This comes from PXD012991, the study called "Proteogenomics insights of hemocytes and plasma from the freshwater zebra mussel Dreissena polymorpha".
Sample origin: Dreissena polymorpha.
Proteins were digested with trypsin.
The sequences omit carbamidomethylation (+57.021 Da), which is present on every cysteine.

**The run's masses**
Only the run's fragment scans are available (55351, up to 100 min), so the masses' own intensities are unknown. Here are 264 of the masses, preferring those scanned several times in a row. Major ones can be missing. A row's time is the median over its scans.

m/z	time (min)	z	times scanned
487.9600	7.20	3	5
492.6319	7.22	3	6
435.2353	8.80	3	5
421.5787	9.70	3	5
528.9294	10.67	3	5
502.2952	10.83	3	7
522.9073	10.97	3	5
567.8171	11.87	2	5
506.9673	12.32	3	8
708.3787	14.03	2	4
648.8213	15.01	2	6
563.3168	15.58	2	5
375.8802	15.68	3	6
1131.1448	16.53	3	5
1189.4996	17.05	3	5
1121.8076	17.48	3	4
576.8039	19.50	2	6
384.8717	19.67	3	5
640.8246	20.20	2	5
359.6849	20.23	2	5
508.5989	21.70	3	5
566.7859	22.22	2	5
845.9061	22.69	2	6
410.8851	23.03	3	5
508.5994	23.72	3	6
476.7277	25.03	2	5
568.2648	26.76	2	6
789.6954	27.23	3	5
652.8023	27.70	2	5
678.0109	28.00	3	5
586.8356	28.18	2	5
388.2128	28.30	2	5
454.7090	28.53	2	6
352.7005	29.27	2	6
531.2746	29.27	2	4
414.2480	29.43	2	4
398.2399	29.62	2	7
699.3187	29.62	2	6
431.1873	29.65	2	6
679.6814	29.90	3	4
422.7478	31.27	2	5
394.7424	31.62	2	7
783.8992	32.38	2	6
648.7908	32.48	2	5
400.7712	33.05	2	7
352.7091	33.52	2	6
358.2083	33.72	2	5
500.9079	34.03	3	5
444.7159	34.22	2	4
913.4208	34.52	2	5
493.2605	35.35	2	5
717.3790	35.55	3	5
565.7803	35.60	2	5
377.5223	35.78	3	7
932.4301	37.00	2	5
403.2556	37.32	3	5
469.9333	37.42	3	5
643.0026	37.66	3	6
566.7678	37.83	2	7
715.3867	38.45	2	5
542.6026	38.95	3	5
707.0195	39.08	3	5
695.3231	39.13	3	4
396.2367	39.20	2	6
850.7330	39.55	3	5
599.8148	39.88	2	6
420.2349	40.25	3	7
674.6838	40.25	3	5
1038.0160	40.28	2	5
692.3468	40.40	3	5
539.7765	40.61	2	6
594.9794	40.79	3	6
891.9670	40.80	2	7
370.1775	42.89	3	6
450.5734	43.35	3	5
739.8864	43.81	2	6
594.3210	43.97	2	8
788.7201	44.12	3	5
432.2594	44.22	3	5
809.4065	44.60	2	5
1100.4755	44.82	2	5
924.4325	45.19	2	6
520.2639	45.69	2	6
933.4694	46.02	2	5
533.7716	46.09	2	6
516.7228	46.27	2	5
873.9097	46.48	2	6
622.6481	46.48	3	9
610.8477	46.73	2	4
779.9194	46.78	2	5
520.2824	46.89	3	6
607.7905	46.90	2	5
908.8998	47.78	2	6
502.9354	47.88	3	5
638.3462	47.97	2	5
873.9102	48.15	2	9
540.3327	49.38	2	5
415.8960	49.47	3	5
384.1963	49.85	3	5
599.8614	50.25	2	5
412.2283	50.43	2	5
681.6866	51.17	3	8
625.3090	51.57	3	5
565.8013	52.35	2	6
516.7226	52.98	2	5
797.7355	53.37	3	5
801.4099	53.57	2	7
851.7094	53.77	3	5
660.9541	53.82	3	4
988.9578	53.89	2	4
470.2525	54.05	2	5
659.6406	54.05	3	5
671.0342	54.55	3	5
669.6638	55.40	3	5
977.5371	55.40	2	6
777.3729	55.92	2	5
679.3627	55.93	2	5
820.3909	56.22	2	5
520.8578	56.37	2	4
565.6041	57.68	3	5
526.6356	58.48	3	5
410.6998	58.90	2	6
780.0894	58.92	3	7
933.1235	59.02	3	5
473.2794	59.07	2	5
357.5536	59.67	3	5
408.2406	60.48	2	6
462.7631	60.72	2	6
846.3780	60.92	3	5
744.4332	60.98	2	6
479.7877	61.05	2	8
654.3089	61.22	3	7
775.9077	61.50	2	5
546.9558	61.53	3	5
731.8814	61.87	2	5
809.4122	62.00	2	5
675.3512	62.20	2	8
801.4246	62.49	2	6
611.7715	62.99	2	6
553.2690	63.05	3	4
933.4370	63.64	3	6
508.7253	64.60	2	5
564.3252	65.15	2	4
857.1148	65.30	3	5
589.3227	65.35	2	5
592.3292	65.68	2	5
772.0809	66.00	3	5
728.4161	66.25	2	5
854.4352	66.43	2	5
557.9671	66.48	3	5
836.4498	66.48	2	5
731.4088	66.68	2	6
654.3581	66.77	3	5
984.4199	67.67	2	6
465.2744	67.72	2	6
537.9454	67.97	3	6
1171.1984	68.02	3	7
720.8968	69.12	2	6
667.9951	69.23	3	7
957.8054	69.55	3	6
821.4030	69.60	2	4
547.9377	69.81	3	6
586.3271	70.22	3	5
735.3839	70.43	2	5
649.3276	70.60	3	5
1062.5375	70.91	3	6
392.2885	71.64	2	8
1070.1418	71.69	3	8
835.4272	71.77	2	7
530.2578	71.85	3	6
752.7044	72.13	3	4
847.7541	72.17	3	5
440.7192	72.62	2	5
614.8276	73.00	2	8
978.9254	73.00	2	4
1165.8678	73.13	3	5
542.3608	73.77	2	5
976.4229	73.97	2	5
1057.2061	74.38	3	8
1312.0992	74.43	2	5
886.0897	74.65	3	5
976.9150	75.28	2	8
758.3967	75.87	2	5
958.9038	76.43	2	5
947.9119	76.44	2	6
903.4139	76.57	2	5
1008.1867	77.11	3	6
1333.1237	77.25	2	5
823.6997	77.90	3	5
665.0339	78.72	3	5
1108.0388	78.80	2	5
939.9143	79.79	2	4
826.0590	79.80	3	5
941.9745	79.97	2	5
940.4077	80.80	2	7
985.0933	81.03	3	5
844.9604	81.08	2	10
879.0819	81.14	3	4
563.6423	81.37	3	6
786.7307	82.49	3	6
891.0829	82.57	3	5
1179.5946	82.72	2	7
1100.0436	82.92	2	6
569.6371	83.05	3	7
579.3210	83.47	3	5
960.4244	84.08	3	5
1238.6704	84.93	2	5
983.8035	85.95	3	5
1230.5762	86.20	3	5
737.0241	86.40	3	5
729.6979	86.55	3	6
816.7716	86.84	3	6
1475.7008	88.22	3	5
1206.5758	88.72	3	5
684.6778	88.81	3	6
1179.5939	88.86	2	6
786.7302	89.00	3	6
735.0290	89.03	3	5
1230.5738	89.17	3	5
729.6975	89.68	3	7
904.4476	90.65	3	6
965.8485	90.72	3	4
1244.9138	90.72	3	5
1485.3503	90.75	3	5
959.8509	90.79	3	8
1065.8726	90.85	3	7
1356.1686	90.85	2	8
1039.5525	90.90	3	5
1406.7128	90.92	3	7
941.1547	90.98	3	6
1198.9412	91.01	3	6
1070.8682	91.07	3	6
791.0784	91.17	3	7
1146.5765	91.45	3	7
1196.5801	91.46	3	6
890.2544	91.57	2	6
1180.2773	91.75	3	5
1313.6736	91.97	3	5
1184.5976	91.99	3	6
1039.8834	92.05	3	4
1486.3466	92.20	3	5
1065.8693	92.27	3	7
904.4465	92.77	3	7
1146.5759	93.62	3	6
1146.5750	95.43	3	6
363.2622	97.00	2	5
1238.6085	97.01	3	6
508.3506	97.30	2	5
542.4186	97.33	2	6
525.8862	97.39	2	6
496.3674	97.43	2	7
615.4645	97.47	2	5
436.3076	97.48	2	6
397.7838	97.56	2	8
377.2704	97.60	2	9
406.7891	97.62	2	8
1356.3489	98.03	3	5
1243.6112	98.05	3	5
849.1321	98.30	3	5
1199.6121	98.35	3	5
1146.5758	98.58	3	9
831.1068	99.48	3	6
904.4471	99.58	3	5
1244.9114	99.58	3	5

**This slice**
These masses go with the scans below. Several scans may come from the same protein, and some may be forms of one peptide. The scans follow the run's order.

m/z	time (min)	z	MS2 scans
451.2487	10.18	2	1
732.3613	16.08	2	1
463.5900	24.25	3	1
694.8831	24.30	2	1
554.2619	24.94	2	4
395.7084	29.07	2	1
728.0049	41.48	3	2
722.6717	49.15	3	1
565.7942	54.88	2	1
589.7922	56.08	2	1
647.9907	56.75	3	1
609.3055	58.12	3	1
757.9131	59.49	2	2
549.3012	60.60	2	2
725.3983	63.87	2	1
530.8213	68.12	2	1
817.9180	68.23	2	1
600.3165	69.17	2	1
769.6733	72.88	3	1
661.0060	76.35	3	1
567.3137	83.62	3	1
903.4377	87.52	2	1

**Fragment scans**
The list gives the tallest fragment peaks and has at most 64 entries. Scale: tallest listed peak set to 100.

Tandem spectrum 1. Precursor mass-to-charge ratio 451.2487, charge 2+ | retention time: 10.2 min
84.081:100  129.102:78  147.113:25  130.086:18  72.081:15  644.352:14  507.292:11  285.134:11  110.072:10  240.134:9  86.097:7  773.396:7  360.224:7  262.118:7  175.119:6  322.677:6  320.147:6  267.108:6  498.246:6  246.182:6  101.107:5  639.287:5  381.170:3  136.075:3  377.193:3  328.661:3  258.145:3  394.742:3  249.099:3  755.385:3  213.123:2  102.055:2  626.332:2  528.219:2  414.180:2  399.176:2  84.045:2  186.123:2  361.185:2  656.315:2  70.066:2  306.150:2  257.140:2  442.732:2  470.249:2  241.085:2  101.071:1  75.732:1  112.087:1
Assignment: KEHFNVK
Confidence in the match: 99%
From: Uncharacterized protein (DPMN_187041, A0A9D4I8P9)
What each peak is:
immonium V 72.08
immonium E-H2O 84.05
immonium K-NH3 84.08
a_1+ 101.11
immonium E 102.06
immonium H 110.07
y_1-H2O+ 129.10
y_1-NH3+ 130.09
y_1+ 147.11
b_2-H2O+ 240.13
y_2+ 246.18
b_2+ 258.15
b_5-NH3++ 320.15
y_5++ 322.68
b_5++ 328.66
y_3+ 360.22
int FNV 361.19
b_3-H2O+ 377.19
int HFN 399.18
int EHF 414.18
precursor-NH3++ 442.73
int HFNV 498.25
y_4+ 507.29
int EHFN 528.22
b_5-NH3+ 639.29
y_5+ 644.35
b_5+ 656.32
b_6+ 755.39
y_6+ 773.40

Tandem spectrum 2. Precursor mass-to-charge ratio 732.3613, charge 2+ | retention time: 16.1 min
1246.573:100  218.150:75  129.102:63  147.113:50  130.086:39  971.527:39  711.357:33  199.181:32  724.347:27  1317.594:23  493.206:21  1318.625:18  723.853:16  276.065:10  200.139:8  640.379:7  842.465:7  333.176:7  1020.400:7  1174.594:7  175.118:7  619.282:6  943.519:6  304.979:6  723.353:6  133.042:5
Assignment: LIQRETTECDAK
Confidence in the match: 99%
From: Uncharacterized protein (DPMN_187041, A0A9D4I8P9)
What each peak is:
y_1-H2O+ 129.10
y_1-NH3+ 130.09
immonium C(cam) 133.04
y_1+ 147.11
a_2+ 199.18
y_2-H2O+ 200.14
y_2+ 218.15
int CD 276.07
y_3+ 333.18
y_4+ 493.21
y_10++ 619.28
b_5+ 640.38
precursor-H2O++ 723.35
precursor-NH3++ 723.85
b_7+ 842.47
a_8+ 943.52
b_8+ 971.53
b_10+ 1246.57
b_11+ 1317.59

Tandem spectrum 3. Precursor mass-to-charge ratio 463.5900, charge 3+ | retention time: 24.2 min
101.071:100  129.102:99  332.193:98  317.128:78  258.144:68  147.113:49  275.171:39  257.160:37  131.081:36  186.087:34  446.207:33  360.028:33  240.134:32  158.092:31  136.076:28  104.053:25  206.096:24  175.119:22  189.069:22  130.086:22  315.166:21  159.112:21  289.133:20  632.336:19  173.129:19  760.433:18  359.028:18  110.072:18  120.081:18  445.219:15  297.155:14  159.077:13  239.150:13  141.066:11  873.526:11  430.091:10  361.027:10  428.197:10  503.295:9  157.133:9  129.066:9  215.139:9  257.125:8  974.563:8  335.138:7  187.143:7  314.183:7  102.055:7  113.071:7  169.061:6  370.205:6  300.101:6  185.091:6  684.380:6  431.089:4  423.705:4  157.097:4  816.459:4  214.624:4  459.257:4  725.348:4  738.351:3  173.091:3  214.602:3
Assignment: SANAATLKEVQTR
Confidence in the match: 90%
From: Rho GTPase-activating protein 1 (DPMN_040948, A0A9D4CYK0)
What each peak is:
immonium Q 101.07
immonium E 102.06
a_2+ 131.08
b_2-H2O+ 141.07
y_1-NH3+ 158.09
b_2+ 159.08
y_1+ 175.12
y_4+ 503.30
y_5+ 632.34
y_6+ 760.43
y_7+ 873.53
y_8+ 974.56

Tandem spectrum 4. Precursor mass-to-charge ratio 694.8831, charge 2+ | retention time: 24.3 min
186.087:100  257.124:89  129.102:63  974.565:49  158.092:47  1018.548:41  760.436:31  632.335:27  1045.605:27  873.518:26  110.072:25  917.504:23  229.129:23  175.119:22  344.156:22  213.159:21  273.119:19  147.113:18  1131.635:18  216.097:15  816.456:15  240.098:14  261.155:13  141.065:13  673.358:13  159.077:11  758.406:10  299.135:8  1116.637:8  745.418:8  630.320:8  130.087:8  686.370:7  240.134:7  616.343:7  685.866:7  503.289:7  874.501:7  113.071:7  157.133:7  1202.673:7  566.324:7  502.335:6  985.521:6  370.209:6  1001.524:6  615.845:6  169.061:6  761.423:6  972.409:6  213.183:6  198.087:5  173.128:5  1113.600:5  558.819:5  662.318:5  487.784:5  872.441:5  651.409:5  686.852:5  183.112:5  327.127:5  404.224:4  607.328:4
The same neutral mass as scan 3, in a different charge state and at about the same time. The peaks in common include that scan's b_2+, y_1+, y_4+, y_5+, y_6+, y_7+ and y_8+.
Assignment: SANAATLKEVQTR
Confidence in the match: 90%
From: Rho GTPase-activating protein 1 (DPMN_040948, A0A9D4CYK0)
What each peak is:
b_2-H2O+ 141.07
y_1-NH3+ 158.09
b_2+ 159.08
y_1+ 175.12
b_3+ 273.12
b_4-NH3+ 327.13
b_4+ 344.16
b_8-H2O++ 370.21
y_3+ 404.22
y_8++ 487.78
y_4+ 503.29
y_10++ 558.82
y_11-NH3++ 607.33
y_11++ 615.85
y_11++ M+1 616.34
y_5+ 632.34
precursor-H2O++ 685.87
precursor-NH3++ 686.37
y_6+ 760.44
y_7+ 873.52
y_8+ 974.57
b_10+ 985.52
y_9+ 1045.61
b_11+ 1113.60
y_10+ 1116.64
Another precursor seems to contribute: NAALTTANEKLNK, charge 2, m/z 694.38; its peaks: y_1+ 147.11, b_2+ 186.09, b_3+ 257.12, y_2+ 261.16, y_4+ 502.34, y_6+ 745.42, y_7+ 816.46, y_8+ 917.50, y_9+ 1018.55, y_10+ 1131.64, y_11+ 1202.67

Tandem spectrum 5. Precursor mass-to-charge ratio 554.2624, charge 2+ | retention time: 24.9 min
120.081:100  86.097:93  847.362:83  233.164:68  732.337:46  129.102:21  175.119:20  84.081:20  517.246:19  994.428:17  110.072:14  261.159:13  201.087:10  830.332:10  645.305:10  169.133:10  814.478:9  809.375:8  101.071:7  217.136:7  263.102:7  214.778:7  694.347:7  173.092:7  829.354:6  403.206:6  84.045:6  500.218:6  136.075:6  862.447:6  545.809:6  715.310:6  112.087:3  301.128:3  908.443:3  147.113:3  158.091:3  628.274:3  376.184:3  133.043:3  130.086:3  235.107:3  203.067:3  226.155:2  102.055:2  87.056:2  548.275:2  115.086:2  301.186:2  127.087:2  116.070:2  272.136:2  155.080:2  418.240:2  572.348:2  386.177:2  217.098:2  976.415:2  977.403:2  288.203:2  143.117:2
Assignment: not identified

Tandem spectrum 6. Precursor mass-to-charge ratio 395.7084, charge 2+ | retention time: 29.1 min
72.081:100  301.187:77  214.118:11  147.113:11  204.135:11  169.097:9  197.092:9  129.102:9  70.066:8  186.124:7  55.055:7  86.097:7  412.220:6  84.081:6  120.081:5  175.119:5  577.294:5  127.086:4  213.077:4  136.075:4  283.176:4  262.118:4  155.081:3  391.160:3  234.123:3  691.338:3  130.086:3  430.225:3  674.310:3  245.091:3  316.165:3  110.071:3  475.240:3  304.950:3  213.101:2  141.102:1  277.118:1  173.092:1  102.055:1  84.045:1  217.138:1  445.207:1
Assignment: VNFEPGK
Confidence in the match: 99%
From: Uncharacterized protein (DPMN_187041, A0A9D4I8P9)
What each peak is:
immonium P 70.07
immonium V 72.08
immonium E-H2O 84.05
immonium K-NH3 84.08
immonium E 102.06
immonium F 120.08
int PG-CO 127.09
y_1-H2O+ 129.10
y_1-NH3+ 130.09
y_1+ 147.11
int PG 155.08
a_2+ 186.12
b_2-NH3+ 197.09
y_2+ 204.14
b_2+ 214.12
int NF-CO 234.12
int NF 262.12
int FE 277.12
y_3-H2O+ 283.18
y_3+ 301.19
int NFE 391.16
y_4-H2O+ 412.22
y_4+ 430.23
y_5+ 577.29
y_6-NH3+ 674.31
y_6+ 691.34

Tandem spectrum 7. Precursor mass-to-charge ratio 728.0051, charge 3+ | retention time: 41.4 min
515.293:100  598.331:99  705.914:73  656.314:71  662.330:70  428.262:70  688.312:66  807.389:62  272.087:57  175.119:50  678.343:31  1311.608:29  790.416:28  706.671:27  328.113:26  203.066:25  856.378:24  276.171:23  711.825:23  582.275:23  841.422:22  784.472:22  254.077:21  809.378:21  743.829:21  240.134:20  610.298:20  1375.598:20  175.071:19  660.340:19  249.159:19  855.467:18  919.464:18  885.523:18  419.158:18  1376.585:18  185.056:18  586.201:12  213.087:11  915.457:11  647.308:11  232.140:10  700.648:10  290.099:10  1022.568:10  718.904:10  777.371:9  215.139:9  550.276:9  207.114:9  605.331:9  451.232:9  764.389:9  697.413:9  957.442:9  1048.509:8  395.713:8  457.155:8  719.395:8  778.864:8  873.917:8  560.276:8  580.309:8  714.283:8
Assignment: DSSFKLEPDDEEKM(ox)SPVGR
Confidence in the match: 99%
From: Uncharacterized protein (DPMN_187041, A0A9D4I8P9)
What each peak is:
a_2+ 175.07
y_1+ 175.12
b_2-H2O+ 185.06
b_2+ 203.07
int PD 213.09
y_2+ 232.14
b_3-H2O+ 272.09
int FK 276.17
b_3+ 290.10
int PDD 328.11
y_7++ 395.71
b_4-H2O+ 419.16
y_4+ 428.26
y_8-H2O++ 451.23
int EPDD 457.16
y_5+ 515.29
y_10-CH4SO++ 550.28
y_10++ 582.28
int PDDEE 586.20
y_6-CH4SO+ 598.33
y_12-CH4SO++ 656.31
b_6-H2O+ 660.34
y_6+ 662.33
b_6+ 678.34
y_12++ 688.31
precursor-CH4SO+++ 706.67
y_13-H2O++ 743.83
y_14-CH4SO++ 777.37
y_7+ 790.42
b_7+ 807.39
y_14++ 809.38
y_8-CH4SO+ 855.47
y_8+ 919.46
y_9+ 1048.51
y_12+ 1375.60

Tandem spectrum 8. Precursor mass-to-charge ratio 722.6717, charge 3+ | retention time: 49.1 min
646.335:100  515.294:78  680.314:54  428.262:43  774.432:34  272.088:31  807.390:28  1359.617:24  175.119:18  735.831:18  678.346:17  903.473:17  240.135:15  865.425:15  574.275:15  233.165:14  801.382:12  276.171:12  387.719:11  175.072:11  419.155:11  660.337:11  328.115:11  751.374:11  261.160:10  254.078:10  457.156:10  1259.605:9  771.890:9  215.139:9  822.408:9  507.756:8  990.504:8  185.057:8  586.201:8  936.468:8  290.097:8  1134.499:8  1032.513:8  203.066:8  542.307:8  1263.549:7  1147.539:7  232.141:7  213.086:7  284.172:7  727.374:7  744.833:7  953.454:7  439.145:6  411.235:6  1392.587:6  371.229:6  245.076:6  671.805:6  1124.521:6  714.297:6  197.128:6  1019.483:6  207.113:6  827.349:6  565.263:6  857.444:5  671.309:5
Relative to scan 7, the neutral mass is about 16.00 Da lighter. Shared peaks include scan 7's b_2+, b_3+, b_6+, b_7+, y_1+, y_2+, y_4+ and y_5+. Shifted by that mass, divided by the ion's charge: scan 7's y_6+ to 646.34, y_7+ to 774.43, y_7++ to 387.72, y_8+ to 903.47, y_9+ to 1032.51.
Assignment: DSSFKLEPDDEEKMSPVGR
Confidence in the match: 99%
From: Uncharacterized protein (DPMN_187041, A0A9D4I8P9)
What each peak is:
a_2+ 175.07
y_1+ 175.12
b_2-H2O+ 185.06
int PV 197.13
b_2+ 203.07
int PD 213.09
y_2+ 232.14
int DE 245.08
b_3-H2O+ 272.09
int FK 276.17
b_3+ 290.10
int PDD 328.12
int KLE 371.23
y_7++ 387.72
y_4-NH3+ 411.24
b_4-H2O+ 419.16
y_4+ 428.26
int EPDD 457.16
y_9-H2O++ 507.76
y_5+ 515.29
b_5+ 565.26
y_10++ 574.28
int PDDEE 586.20
y_6+ 646.34
b_6-H2O+ 660.34
y_12-H2O++ 671.31
y_12-NH3++ 671.81
b_6+ 678.35
y_12++ 680.31
int PDDEEK 714.30
y_13-H2O++ 735.83
y_13++ 744.83
y_7+ 774.43
y_14++ 801.38
b_7+ 807.39
y_15++ 865.43
y_8+ 903.47
y_9+ 1032.51
b_10+ 1134.50
y_10+ 1147.54
b_11+ 1263.55
y_12+ 1359.62
b_12+ 1392.59

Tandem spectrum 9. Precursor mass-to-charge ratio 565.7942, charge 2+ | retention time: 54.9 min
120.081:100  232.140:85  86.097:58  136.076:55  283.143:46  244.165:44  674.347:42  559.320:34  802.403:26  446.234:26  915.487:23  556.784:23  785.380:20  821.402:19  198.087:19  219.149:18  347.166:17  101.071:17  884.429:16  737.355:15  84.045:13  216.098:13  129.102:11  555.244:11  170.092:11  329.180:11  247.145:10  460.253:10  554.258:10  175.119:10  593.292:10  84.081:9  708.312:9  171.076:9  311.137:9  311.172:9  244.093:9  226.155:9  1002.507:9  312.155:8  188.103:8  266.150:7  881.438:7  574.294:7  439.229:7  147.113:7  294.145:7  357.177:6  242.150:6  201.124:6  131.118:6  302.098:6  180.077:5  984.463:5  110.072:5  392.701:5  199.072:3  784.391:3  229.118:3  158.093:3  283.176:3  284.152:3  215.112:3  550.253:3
Assignment: QSLQDIVDGR
Confidence in the match: 99%
From: Counting factor associated protein D (DPMN_137614, A0A9D4JHU1)
What each peak is:
immonium Q-NH3 84.05
immonium L/I 86.10
a_1+ 101.07
y_1-NH3+ 158.09
y_1+ 175.12
a_2+ 188.10
b_2-H2O+ 198.09
b_2-NH3+ 199.07
int SL 201.12
y_2-NH3+ 215.11
b_2+ 216.10
int DI 229.12
y_2+ 232.14
int LQ 242.15
int QD 244.09
b_3-H2O+ 311.17
b_3-NH3+ 312.16
b_3+ 329.18
y_3+ 347.17
int LQD 357.18
y_7-H2O++ 392.70
b_4-H2O+ 439.23
y_4+ 446.23
b_5-H2O+ 554.26
b_5-NH3+ 555.24
precursor-H2O++ 556.78
y_5+ 559.32
y_6+ 674.35
y_7-H2O+ 784.39
y_7-NH3+ 785.38
y_7+ 802.40
b_8-H2O+ 881.44
y_8+ 915.49
y_9+ 1002.51
Another precursor seems to contribute: VFFYNPSTR, charge 2, m/z 565.79; its peaks: b_2+ 247.15, y_4+ 460.25, y_5+ 574.29, y_6+ 737.36, y_7+ 884.43

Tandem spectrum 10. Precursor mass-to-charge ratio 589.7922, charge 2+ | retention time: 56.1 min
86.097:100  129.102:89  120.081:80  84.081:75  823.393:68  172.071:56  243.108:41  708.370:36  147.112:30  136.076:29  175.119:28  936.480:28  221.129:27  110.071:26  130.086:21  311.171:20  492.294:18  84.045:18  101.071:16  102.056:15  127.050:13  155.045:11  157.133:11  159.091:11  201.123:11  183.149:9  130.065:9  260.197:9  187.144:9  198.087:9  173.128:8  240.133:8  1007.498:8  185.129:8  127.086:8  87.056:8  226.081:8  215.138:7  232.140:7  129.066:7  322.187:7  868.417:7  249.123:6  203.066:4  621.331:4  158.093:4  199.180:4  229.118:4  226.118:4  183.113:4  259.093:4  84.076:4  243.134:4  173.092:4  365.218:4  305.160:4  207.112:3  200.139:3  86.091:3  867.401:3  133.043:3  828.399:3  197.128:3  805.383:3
Assignment: GNALDSEGIFR
Confidence in the match: 99%
From: Rho GTPase-activating protein 1 (DPMN_040948, A0A9D4CYK0)
What each peak is:
immonium E-H2O 84.05
immonium L/I 86.10
immonium N 87.06
immonium E 102.06
immonium F 120.08
b_2-NH3+ 155.05
int AL-CO 157.13
y_1-NH3+ 158.09
b_2+ 172.07
y_1+ 175.12
int AL 185.13
int LD-CO 201.12
int DS 203.07
b_3-NH3+ 226.08
int LD 229.12
b_3+ 243.11
y_2-NH3+ 305.16
y_5++ 311.17
y_2+ 322.19
y_4+ 492.29
y_5+ 621.33
y_6+ 708.37
y_7-H2O+ 805.38
y_7+ 823.39
y_8+ 936.48

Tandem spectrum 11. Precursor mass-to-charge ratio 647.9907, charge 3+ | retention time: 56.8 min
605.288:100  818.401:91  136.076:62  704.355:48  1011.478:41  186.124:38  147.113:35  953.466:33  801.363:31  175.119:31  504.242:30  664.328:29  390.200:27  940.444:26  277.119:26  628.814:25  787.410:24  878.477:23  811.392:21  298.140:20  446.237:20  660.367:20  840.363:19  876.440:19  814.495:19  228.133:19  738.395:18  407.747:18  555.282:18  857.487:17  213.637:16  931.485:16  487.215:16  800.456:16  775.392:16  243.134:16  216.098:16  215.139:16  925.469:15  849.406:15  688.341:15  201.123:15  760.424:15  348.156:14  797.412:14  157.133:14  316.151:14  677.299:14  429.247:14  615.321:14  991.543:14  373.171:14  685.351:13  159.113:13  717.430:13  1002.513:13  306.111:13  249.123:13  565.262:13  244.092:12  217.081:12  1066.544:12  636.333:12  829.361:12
Assignment: GKYSEVFEAINVTNNEK
Confidence in the match: 99%
From: non-specific serine/threonine protein kinase (DPMN_178067, A0A9D4EDE0)
What each peak is:
immonium Y 136.08
y_1+ 147.11
b_2+ 186.12
int VT 201.12
int TN 216.10
int SE 217.08
int IN 228.13
int NE 244.09
int FE-CO 249.12
int FE 277.12
int SEV-H2O 298.14
int SEV 316.15
int FEA 348.16
y_3-NH3+ 373.17
y_3+ 390.20
y_4-NH3+ 487.22
y_4+ 504.24
b_5+ 565.26
y_5+ 605.29
a_6+ 636.33
b_6+ 664.33
y_6+ 704.36
b_7+ 811.39
y_7+ 818.40
y_8+ 931.49
b_8+ 940.44
y_9+ 1002.51
b_9+ 1011.48

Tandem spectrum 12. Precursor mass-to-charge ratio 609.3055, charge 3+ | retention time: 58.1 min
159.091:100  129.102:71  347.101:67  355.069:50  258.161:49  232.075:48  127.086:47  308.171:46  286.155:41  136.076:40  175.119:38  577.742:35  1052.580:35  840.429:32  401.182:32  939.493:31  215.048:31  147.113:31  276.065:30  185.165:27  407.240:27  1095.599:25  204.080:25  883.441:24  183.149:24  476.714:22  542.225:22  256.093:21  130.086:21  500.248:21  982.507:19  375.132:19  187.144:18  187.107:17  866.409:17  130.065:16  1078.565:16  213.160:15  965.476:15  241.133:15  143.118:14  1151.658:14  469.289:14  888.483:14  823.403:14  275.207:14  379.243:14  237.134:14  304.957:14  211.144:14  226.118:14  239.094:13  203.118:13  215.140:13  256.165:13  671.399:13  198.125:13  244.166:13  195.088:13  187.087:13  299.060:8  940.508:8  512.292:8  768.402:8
Assignment: ACDVWVLVDQQGHK(carb)K
Confidence in the match: 60%
From: Counting factor associated protein D (DPMN_137614, A0A9D4JHU1), if the peptide is right
What each peak is:
y_1-H2O+ 129.10
y_1-NH3+ 130.09
y_1+ 147.11
immonium W 159.09
a_2+ 204.08
b_2+ 232.08
b_3+ 347.10
int CDV 375.13
int DVW 401.18
int DVWV 500.25
y_4+ 512.29
y_6+ 768.40
y_7-NH3+ 866.41
y_7+ 883.44
y_8-NH3+ 965.48
y_8+ 982.51
y_9-NH3+ 1078.57
y_9+ 1095.60

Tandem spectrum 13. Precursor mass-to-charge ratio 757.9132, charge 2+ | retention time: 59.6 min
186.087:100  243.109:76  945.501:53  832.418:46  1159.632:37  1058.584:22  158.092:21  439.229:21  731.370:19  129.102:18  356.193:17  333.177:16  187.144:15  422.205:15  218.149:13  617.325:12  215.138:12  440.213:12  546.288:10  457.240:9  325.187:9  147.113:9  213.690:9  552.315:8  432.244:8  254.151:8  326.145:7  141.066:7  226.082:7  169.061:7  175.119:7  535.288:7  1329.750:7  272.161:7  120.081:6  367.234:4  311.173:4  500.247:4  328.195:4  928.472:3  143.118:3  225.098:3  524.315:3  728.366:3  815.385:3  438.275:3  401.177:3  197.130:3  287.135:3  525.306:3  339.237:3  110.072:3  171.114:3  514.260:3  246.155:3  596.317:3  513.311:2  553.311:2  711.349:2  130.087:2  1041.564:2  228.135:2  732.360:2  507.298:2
Assignment: NAGLTILTNANVDAK
Confidence in the match: 99%
From: Uncharacterized protein (DPMN_187041, A0A9D4I8P9)
What each peak is:
y_1-H2O+ 129.10
y_1-NH3+ 130.09
int GL-CO 143.12
y_1+ 147.11
a_2+ 158.09
b_2-NH3+ 169.06
int GL 171.11
b_2+ 186.09
int LT-CO 187.14
int LT-H2O 197.13
int LT 215.14
y_2+ 218.15
b_3-H2O+ 225.10
b_3-NH3+ 226.08
b_3+ 243.11
int GLT-H2O 254.15
int GLT 272.16
int TNA 287.14
a_4+ 328.20
y_3+ 333.18
b_4+ 356.19
int TNAN 401.18
y_4+ 432.24
b_5-H2O+ 439.23
b_5-NH3+ 440.21
b_5+ 457.24
y_5+ 546.29
b_6-H2O+ 552.32
y_6+ 617.33
y_7+ 731.37
y_8-NH3+ 815.39
y_8+ 832.42
y_9-NH3+ 928.47
y_9+ 945.50
y_10-NH3+ 1041.56
y_10+ 1058.58
y_11+ 1159.63

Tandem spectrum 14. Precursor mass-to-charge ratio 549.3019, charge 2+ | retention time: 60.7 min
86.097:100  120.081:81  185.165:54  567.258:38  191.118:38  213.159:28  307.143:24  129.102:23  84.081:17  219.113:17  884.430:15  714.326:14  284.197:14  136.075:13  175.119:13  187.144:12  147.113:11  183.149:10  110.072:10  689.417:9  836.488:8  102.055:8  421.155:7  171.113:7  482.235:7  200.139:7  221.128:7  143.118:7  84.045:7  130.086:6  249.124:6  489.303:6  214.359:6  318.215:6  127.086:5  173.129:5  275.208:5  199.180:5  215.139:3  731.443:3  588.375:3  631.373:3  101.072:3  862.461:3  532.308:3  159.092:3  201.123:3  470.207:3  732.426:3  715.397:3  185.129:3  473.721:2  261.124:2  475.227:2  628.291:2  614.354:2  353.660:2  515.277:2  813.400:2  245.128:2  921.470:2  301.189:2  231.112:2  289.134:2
Assignment: AFFTVDVK(carb)K
Confidence in the match: 75%
From: Uncharacterized protein (DPMN_187041, A0A9D4I8P9), if the peptide is right
What each peak is:
immonium K-NH3 84.08
immonium F 120.08
y_1-H2O+ 129.10
y_1-NH3+ 130.09
y_1+ 147.11
a_2+ 191.12
b_2+ 219.11
y_2-NH3+ 301.19
y_2+ 318.22
y_4-NH3+ 515.28
y_4+ 532.31
y_5-NH3+ 614.35
y_5+ 631.37
y_6-NH3+ 715.40
y_6+ 732.43
y_7-NH3+ 862.46

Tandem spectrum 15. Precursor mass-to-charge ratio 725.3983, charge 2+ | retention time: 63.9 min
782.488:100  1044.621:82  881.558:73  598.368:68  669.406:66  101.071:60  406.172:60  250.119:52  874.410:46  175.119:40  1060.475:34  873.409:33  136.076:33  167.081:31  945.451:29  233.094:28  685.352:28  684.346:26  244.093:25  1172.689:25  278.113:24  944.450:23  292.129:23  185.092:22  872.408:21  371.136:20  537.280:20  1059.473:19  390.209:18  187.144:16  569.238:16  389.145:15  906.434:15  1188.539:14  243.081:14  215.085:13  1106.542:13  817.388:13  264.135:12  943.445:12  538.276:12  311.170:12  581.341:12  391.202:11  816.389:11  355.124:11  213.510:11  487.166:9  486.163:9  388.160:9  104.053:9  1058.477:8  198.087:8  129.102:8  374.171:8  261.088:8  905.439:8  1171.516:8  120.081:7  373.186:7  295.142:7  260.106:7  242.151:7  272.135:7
Assignment: NYQYVLAPNVIR
Confidence in the match: 99%
From: Uncharacterized protein (DPMN_187041, A0A9D4I8P9)
What each peak is:
immonium Q 101.07
immonium Y 136.08
y_1+ 175.12
a_2+ 250.12
b_2-H2O+ 260.11
b_2-NH3+ 261.09
int YQ-CO 264.14
b_2+ 278.11
int YQ 292.13
int PNV 311.17
b_3-H2O+ 388.16
b_3-NH3+ 389.15
b_3+ 406.17
b_4+ 569.24
y_5-NH3+ 581.34
y_5+ 598.37
y_6+ 669.41
y_7+ 782.49
y_8+ 881.56
y_9+ 1044.62
y_10+ 1172.69

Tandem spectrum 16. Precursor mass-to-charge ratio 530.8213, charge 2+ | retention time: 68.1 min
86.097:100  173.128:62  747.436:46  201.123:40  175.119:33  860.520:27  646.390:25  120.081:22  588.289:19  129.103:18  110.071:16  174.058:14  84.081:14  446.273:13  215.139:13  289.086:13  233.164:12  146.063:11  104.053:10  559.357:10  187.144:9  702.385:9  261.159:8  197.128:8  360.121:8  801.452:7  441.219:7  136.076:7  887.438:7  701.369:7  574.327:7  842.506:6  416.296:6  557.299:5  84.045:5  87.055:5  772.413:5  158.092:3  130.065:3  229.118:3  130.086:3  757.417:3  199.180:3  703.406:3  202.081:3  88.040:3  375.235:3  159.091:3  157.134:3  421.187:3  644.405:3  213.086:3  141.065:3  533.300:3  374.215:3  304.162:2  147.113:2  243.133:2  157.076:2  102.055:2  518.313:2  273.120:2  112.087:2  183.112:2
Assignment: SLLTSLATVR
Confidence in the match: 99%
From: Protein kinase domain-containing protein (DPMN_117103, A0A9D4KR20)
What each peak is:
immonium L/I 86.10
immonium R-NH3 112.09
y_1-NH3+ 158.09
a_2+ 173.13
y_1+ 175.12
b_2-H2O+ 183.11
int LT-CO 187.14
int LT-H2O 197.13
b_2+ 201.12
int LT 215.14
y_3+ 375.24
y_4+ 446.27
y_5+ 559.36
y_6+ 646.39
y_7+ 747.44
y_8-H2O+ 842.51
y_8+ 860.52

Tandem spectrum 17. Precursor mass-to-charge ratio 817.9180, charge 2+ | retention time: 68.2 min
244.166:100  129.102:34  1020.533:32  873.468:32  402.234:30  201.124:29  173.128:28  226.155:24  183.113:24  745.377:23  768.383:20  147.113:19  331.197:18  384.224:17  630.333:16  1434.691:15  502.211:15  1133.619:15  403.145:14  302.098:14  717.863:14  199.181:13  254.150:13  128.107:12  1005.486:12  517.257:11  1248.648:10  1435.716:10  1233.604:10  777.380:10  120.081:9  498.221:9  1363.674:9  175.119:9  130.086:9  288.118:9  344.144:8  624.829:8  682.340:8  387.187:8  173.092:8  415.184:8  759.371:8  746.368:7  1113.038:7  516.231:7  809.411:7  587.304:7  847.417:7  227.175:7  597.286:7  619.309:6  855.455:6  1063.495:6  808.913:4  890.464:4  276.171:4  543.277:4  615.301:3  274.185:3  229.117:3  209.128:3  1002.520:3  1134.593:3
Assignment: VTADDLFKDIDASPK
Confidence in the match: 99%
From: Uncharacterized protein (DPMN_187041, A0A9D4I8P9)
What each peak is:
immonium F 120.08
y_1-H2O+ 129.10
y_1-NH3+ 130.09
y_1+ 147.11
int TA 173.09
a_2+ 173.13
b_2-H2O+ 183.11
b_2+ 201.12
y_2-H2O+ 226.16
int DL 229.12
y_2+ 244.17
b_3-H2O+ 254.15
int FK 276.17
int TAD 288.12
int ADD 302.10
y_3+ 331.20
int DDL 344.14
y_4-H2O+ 384.22
b_4+ 387.19
y_4+ 402.23
int TADD 403.15
int ADDL 415.18
b_5+ 502.21
y_5+ 517.26
a_6+ 587.30
b_6-H2O+ 597.29
b_6+ 615.30
y_11++ 624.83
y_12++ 682.34
y_13++ 717.86
y_7+ 745.38
y_14-H2O++ 759.37
y_14++ 768.38
precursor-H2O++ 808.91
precursor-NH3++ 809.41
y_8-H2O+ 855.46
y_8+ 873.47
b_8+ 890.46
y_9-H2O+ 1002.52
b_9+ 1005.49
y_9+ 1020.53
y_10+ 1133.62
b_11+ 1233.60
y_11+ 1248.65
y_12+ 1363.67

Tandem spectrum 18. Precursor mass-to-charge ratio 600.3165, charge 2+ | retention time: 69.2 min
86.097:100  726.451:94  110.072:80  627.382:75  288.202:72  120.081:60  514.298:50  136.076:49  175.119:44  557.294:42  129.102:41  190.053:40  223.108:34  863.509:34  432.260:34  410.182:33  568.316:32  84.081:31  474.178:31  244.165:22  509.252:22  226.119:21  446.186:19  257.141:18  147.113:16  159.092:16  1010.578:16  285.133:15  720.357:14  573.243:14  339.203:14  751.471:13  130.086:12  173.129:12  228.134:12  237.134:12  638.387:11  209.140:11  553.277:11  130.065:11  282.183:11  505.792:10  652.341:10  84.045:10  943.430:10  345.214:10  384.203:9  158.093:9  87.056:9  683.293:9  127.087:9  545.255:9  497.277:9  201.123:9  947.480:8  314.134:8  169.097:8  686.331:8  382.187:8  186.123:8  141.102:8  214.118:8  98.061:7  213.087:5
Assignment: (ac)-M(ox)FHVLPEIR
Confidence in the match: 99%
From: Uncharacterized protein (DPMN_066709, A0A9D3YUJ4)
What each peak is:
immonium E-H2O 84.05
immonium L/I 86.10
immonium H 110.07
immonium F 120.08
y_1-NH3+ 158.09
y_1+ 175.12
b_1+ 190.05
int HV-CO 209.14
int HV 237.13
int FH-CO 257.14
int FH 285.13
y_2+ 288.20
int FHV 384.20
b_3-CH4SO+ 410.18
y_7++ 432.26
a_3+ 446.19
b_3+ 474.18
y_8++ 505.79
b_4-CH4SO+ 509.25
y_4+ 514.30
a_4+ 545.26
precursor-CH4SO++ 568.32
b_4+ 573.24
y_5+ 627.38
b_5+ 686.33
y_6+ 726.45
y_7+ 863.51
y_8+ 1010.58

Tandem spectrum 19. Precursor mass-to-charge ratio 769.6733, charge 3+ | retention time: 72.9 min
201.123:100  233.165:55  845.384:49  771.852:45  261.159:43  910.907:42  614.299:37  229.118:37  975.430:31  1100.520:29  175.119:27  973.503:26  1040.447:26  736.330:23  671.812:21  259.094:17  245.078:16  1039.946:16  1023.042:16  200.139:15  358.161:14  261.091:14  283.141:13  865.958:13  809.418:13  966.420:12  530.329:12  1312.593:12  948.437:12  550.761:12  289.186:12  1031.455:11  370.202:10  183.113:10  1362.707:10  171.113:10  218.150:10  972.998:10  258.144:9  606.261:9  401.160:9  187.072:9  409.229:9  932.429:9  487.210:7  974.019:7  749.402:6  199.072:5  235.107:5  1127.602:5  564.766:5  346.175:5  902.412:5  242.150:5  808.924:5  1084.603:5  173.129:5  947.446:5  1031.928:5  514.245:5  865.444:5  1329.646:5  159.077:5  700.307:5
Assignment: DLEEMFAEDVMEEHREAAR
Confidence in the match: 99%
From: mitogen-activated protein kinase kinase (DPMN_110400, A0A9D4KBZ0)
What each peak is:
y_1+ 175.12
a_2+ 201.12
b_2+ 229.12
int ED 245.08
int EE 259.09
int EM 261.09
b_3+ 358.16
y_6++ 370.20
y_9++ 564.77
y_10++ 614.30
y_11++ 671.81
y_12++ 736.33
y_13++ 771.85
y_14++ 845.38
y_15++ 910.91
y_16-H2O++ 966.42
y_16++ 975.43
y_17++ 1039.95
y_17++ M+1 1040.45

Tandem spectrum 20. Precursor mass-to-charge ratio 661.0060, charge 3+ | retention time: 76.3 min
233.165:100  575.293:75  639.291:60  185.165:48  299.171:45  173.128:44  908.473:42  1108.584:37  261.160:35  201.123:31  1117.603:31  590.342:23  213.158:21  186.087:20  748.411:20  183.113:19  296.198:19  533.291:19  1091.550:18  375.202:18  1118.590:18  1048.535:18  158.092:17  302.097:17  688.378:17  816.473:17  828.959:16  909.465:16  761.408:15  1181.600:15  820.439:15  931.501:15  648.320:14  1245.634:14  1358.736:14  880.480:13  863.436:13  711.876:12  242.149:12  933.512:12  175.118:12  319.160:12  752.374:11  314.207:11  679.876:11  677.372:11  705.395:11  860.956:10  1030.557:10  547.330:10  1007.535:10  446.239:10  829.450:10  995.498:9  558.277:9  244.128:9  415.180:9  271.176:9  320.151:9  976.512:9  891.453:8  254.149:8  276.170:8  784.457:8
Compared with scan 17, the neutral mass is about 346.17 Da heavier. Recurring here: scan 17's b_2+. Moved by the same mass: that scan's y_2+ to 590.34 (y_4+ here), y_3+ to 677.37 (y_5+ here), y_4+ to 748.41 (y_6+ here), y_5+ to 863.44 (y_7+ here), y_7+ to 1091.55 (y_9+ here).
Assignment: VTADDLFKDIDASPK(carb)FR
Confidence in the match: 85%
From: Uncharacterized protein (DPMN_187041, A0A9D4I8P9)
What each peak is:
y_1-NH3+ 158.09
a_2+ 173.13
y_1+ 175.12
b_2-H2O+ 183.11
b_2+ 201.12
b_3-H2O+ 254.15
y_4+ 590.34
y_5+ 677.37
y_6+ 748.41
y_7+ 863.44
y_8+ 976.51
y_9+ 1091.55

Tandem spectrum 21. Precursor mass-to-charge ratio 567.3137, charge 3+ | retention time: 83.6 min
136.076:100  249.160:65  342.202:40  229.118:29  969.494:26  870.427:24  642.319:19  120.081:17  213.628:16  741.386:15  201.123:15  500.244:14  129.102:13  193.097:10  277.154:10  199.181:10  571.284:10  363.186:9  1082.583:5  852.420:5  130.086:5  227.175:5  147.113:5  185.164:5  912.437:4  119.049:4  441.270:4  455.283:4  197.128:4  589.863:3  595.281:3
Assignment: YILDLLVEVAAHSEK
Confidence in the match: 99%
From: Rho GTPase-activating protein 1 (DPMN_040948, A0A9D4CYK0)
What each peak is:
y_1-H2O+ 129.10
y_1-NH3+ 130.09
immonium Y 136.08
y_1+ 147.11
int IL-CO 199.18
int LD-CO 201.12
int IL 227.18
int LD 229.12
a_2+ 249.16
b_2+ 277.15
int ILD 342.20
y_3+ 363.19
int DLLV 441.27
int ILDL 455.28
y_4+ 500.24
y_5+ 571.28
y_6+ 642.32
y_7+ 741.39
y_8-H2O+ 852.42
y_8+ 870.43
y_9+ 969.49
y_10+ 1082.58

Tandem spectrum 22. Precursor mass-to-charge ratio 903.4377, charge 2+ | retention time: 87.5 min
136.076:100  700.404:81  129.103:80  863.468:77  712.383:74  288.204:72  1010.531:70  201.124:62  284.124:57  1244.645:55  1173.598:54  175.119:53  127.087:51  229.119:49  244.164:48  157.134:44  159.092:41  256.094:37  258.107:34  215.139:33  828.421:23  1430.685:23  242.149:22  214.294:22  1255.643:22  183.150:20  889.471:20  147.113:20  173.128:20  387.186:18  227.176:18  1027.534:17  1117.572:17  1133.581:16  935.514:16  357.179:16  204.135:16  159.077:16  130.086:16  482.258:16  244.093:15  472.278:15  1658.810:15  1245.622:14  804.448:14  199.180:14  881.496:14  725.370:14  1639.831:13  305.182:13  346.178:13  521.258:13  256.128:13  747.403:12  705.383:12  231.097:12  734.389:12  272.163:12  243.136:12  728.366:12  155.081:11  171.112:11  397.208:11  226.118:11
Assignment: DLFGEAYFYPSLDLR
Confidence in the match: 99%
From: Large ribosomal subunit protein mL38 (DPMN_174298, A0A9D4E4D6)
What each peak is:
immonium Y 136.08
y_1+ 175.12
a_2+ 201.12
b_2+ 229.12
int GEA 258.11
y_2+ 288.20
y_6+ 700.40
y_7+ 863.47
y_8+ 1010.53
y_9+ 1173.60
y_10+ 1244.65
y_12+ 1430.69

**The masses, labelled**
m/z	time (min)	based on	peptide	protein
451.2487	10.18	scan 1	KEHFNVK	Uncharacterized protein (A0A9D4I8P9)
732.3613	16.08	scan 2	LIQRETTECDAK	Uncharacterized protein (A0A9D4I8P9)
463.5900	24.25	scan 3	SANAATLKEVQTR	Rho GTPase-activating protein 1 (A0A9D4CYK0)
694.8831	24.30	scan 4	SANAATLKEVQTR	Rho GTPase-activating protein 1 (A0A9D4CYK0)
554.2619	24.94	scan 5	unassigned	-
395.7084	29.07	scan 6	VNFEPGK	Uncharacterized protein (A0A9D4I8P9)
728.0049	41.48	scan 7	DSSFKLEPDDEEKM(ox)SPVGR	Uncharacterized protein (A0A9D4I8P9)
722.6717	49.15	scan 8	DSSFKLEPDDEEKMSPVGR	Uncharacterized protein (A0A9D4I8P9)
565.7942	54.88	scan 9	QSLQDIVDGR	Counting factor associated protein D (A0A9D4JHU1)
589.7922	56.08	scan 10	GNALDSEGIFR	Rho GTPase-activating protein 1 (A0A9D4CYK0)
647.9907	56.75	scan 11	GKYSEVFEAINVTNNEK	non-specific serine/threonine protein kinase (A0A9D4EDE0)
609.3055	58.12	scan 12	ACDVWVLVDQQGHK(carb)K (uncertain)	Counting factor associated protein D (A0A9D4JHU1), if the peptide is right
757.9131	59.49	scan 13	NAGLTILTNANVDAK	Uncharacterized protein (A0A9D4I8P9)
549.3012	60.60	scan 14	AFFTVDVK(carb)K (uncertain)	Uncharacterized protein (A0A9D4I8P9), if the peptide is right
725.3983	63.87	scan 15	NYQYVLAPNVIR	Uncharacterized protein (A0A9D4I8P9)
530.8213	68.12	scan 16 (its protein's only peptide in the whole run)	SLLTSLATVR	Protein kinase domain-containing protein (A0A9D4KR20) (rests on one peptide)
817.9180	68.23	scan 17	VTADDLFKDIDASPK	Uncharacterized protein (A0A9D4I8P9)
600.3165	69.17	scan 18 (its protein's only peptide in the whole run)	(ac)-M(ox)FHVLPEIR	Uncharacterized protein (A0A9D3YUJ4) (rests on one peptide)
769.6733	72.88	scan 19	DLEEMFAEDVMEEHREAAR	mitogen-activated protein kinase kinase (A0A9D4KBZ0)
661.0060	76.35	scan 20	VTADDLFKDIDASPK(carb)FR	Uncharacterized protein (A0A9D4I8P9)
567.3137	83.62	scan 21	YILDLLVEVAAHSEK	Rho GTPase-activating protein 1 (A0A9D4CYK0)
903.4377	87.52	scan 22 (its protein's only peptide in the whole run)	DLFGEAYFYPSLDLR	Large ribosomal subunit protein mL38 (A0A9D4E4D6) (rests on one peptide)

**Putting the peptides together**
- Scans 1, 2, 6, 7, 8, 13, 15, 17 and 20: 8 peptides of Uncharacterized protein (DPMN_187041, A0A9D4I8P9). These scans cover residues 19-30, 85-101, 180-186, 499-517, 620-646 and 845-851 of its 896 residues. Scan 14 may belong here too.
- Scans 3, 4, 10 and 21: 3 peptides of Rho GTPase-activating protein 1 (DPMN_040948, A0A9D4CYK0). These scans cover residues 323-333, 335-347 and 422-436 of its 487 residues.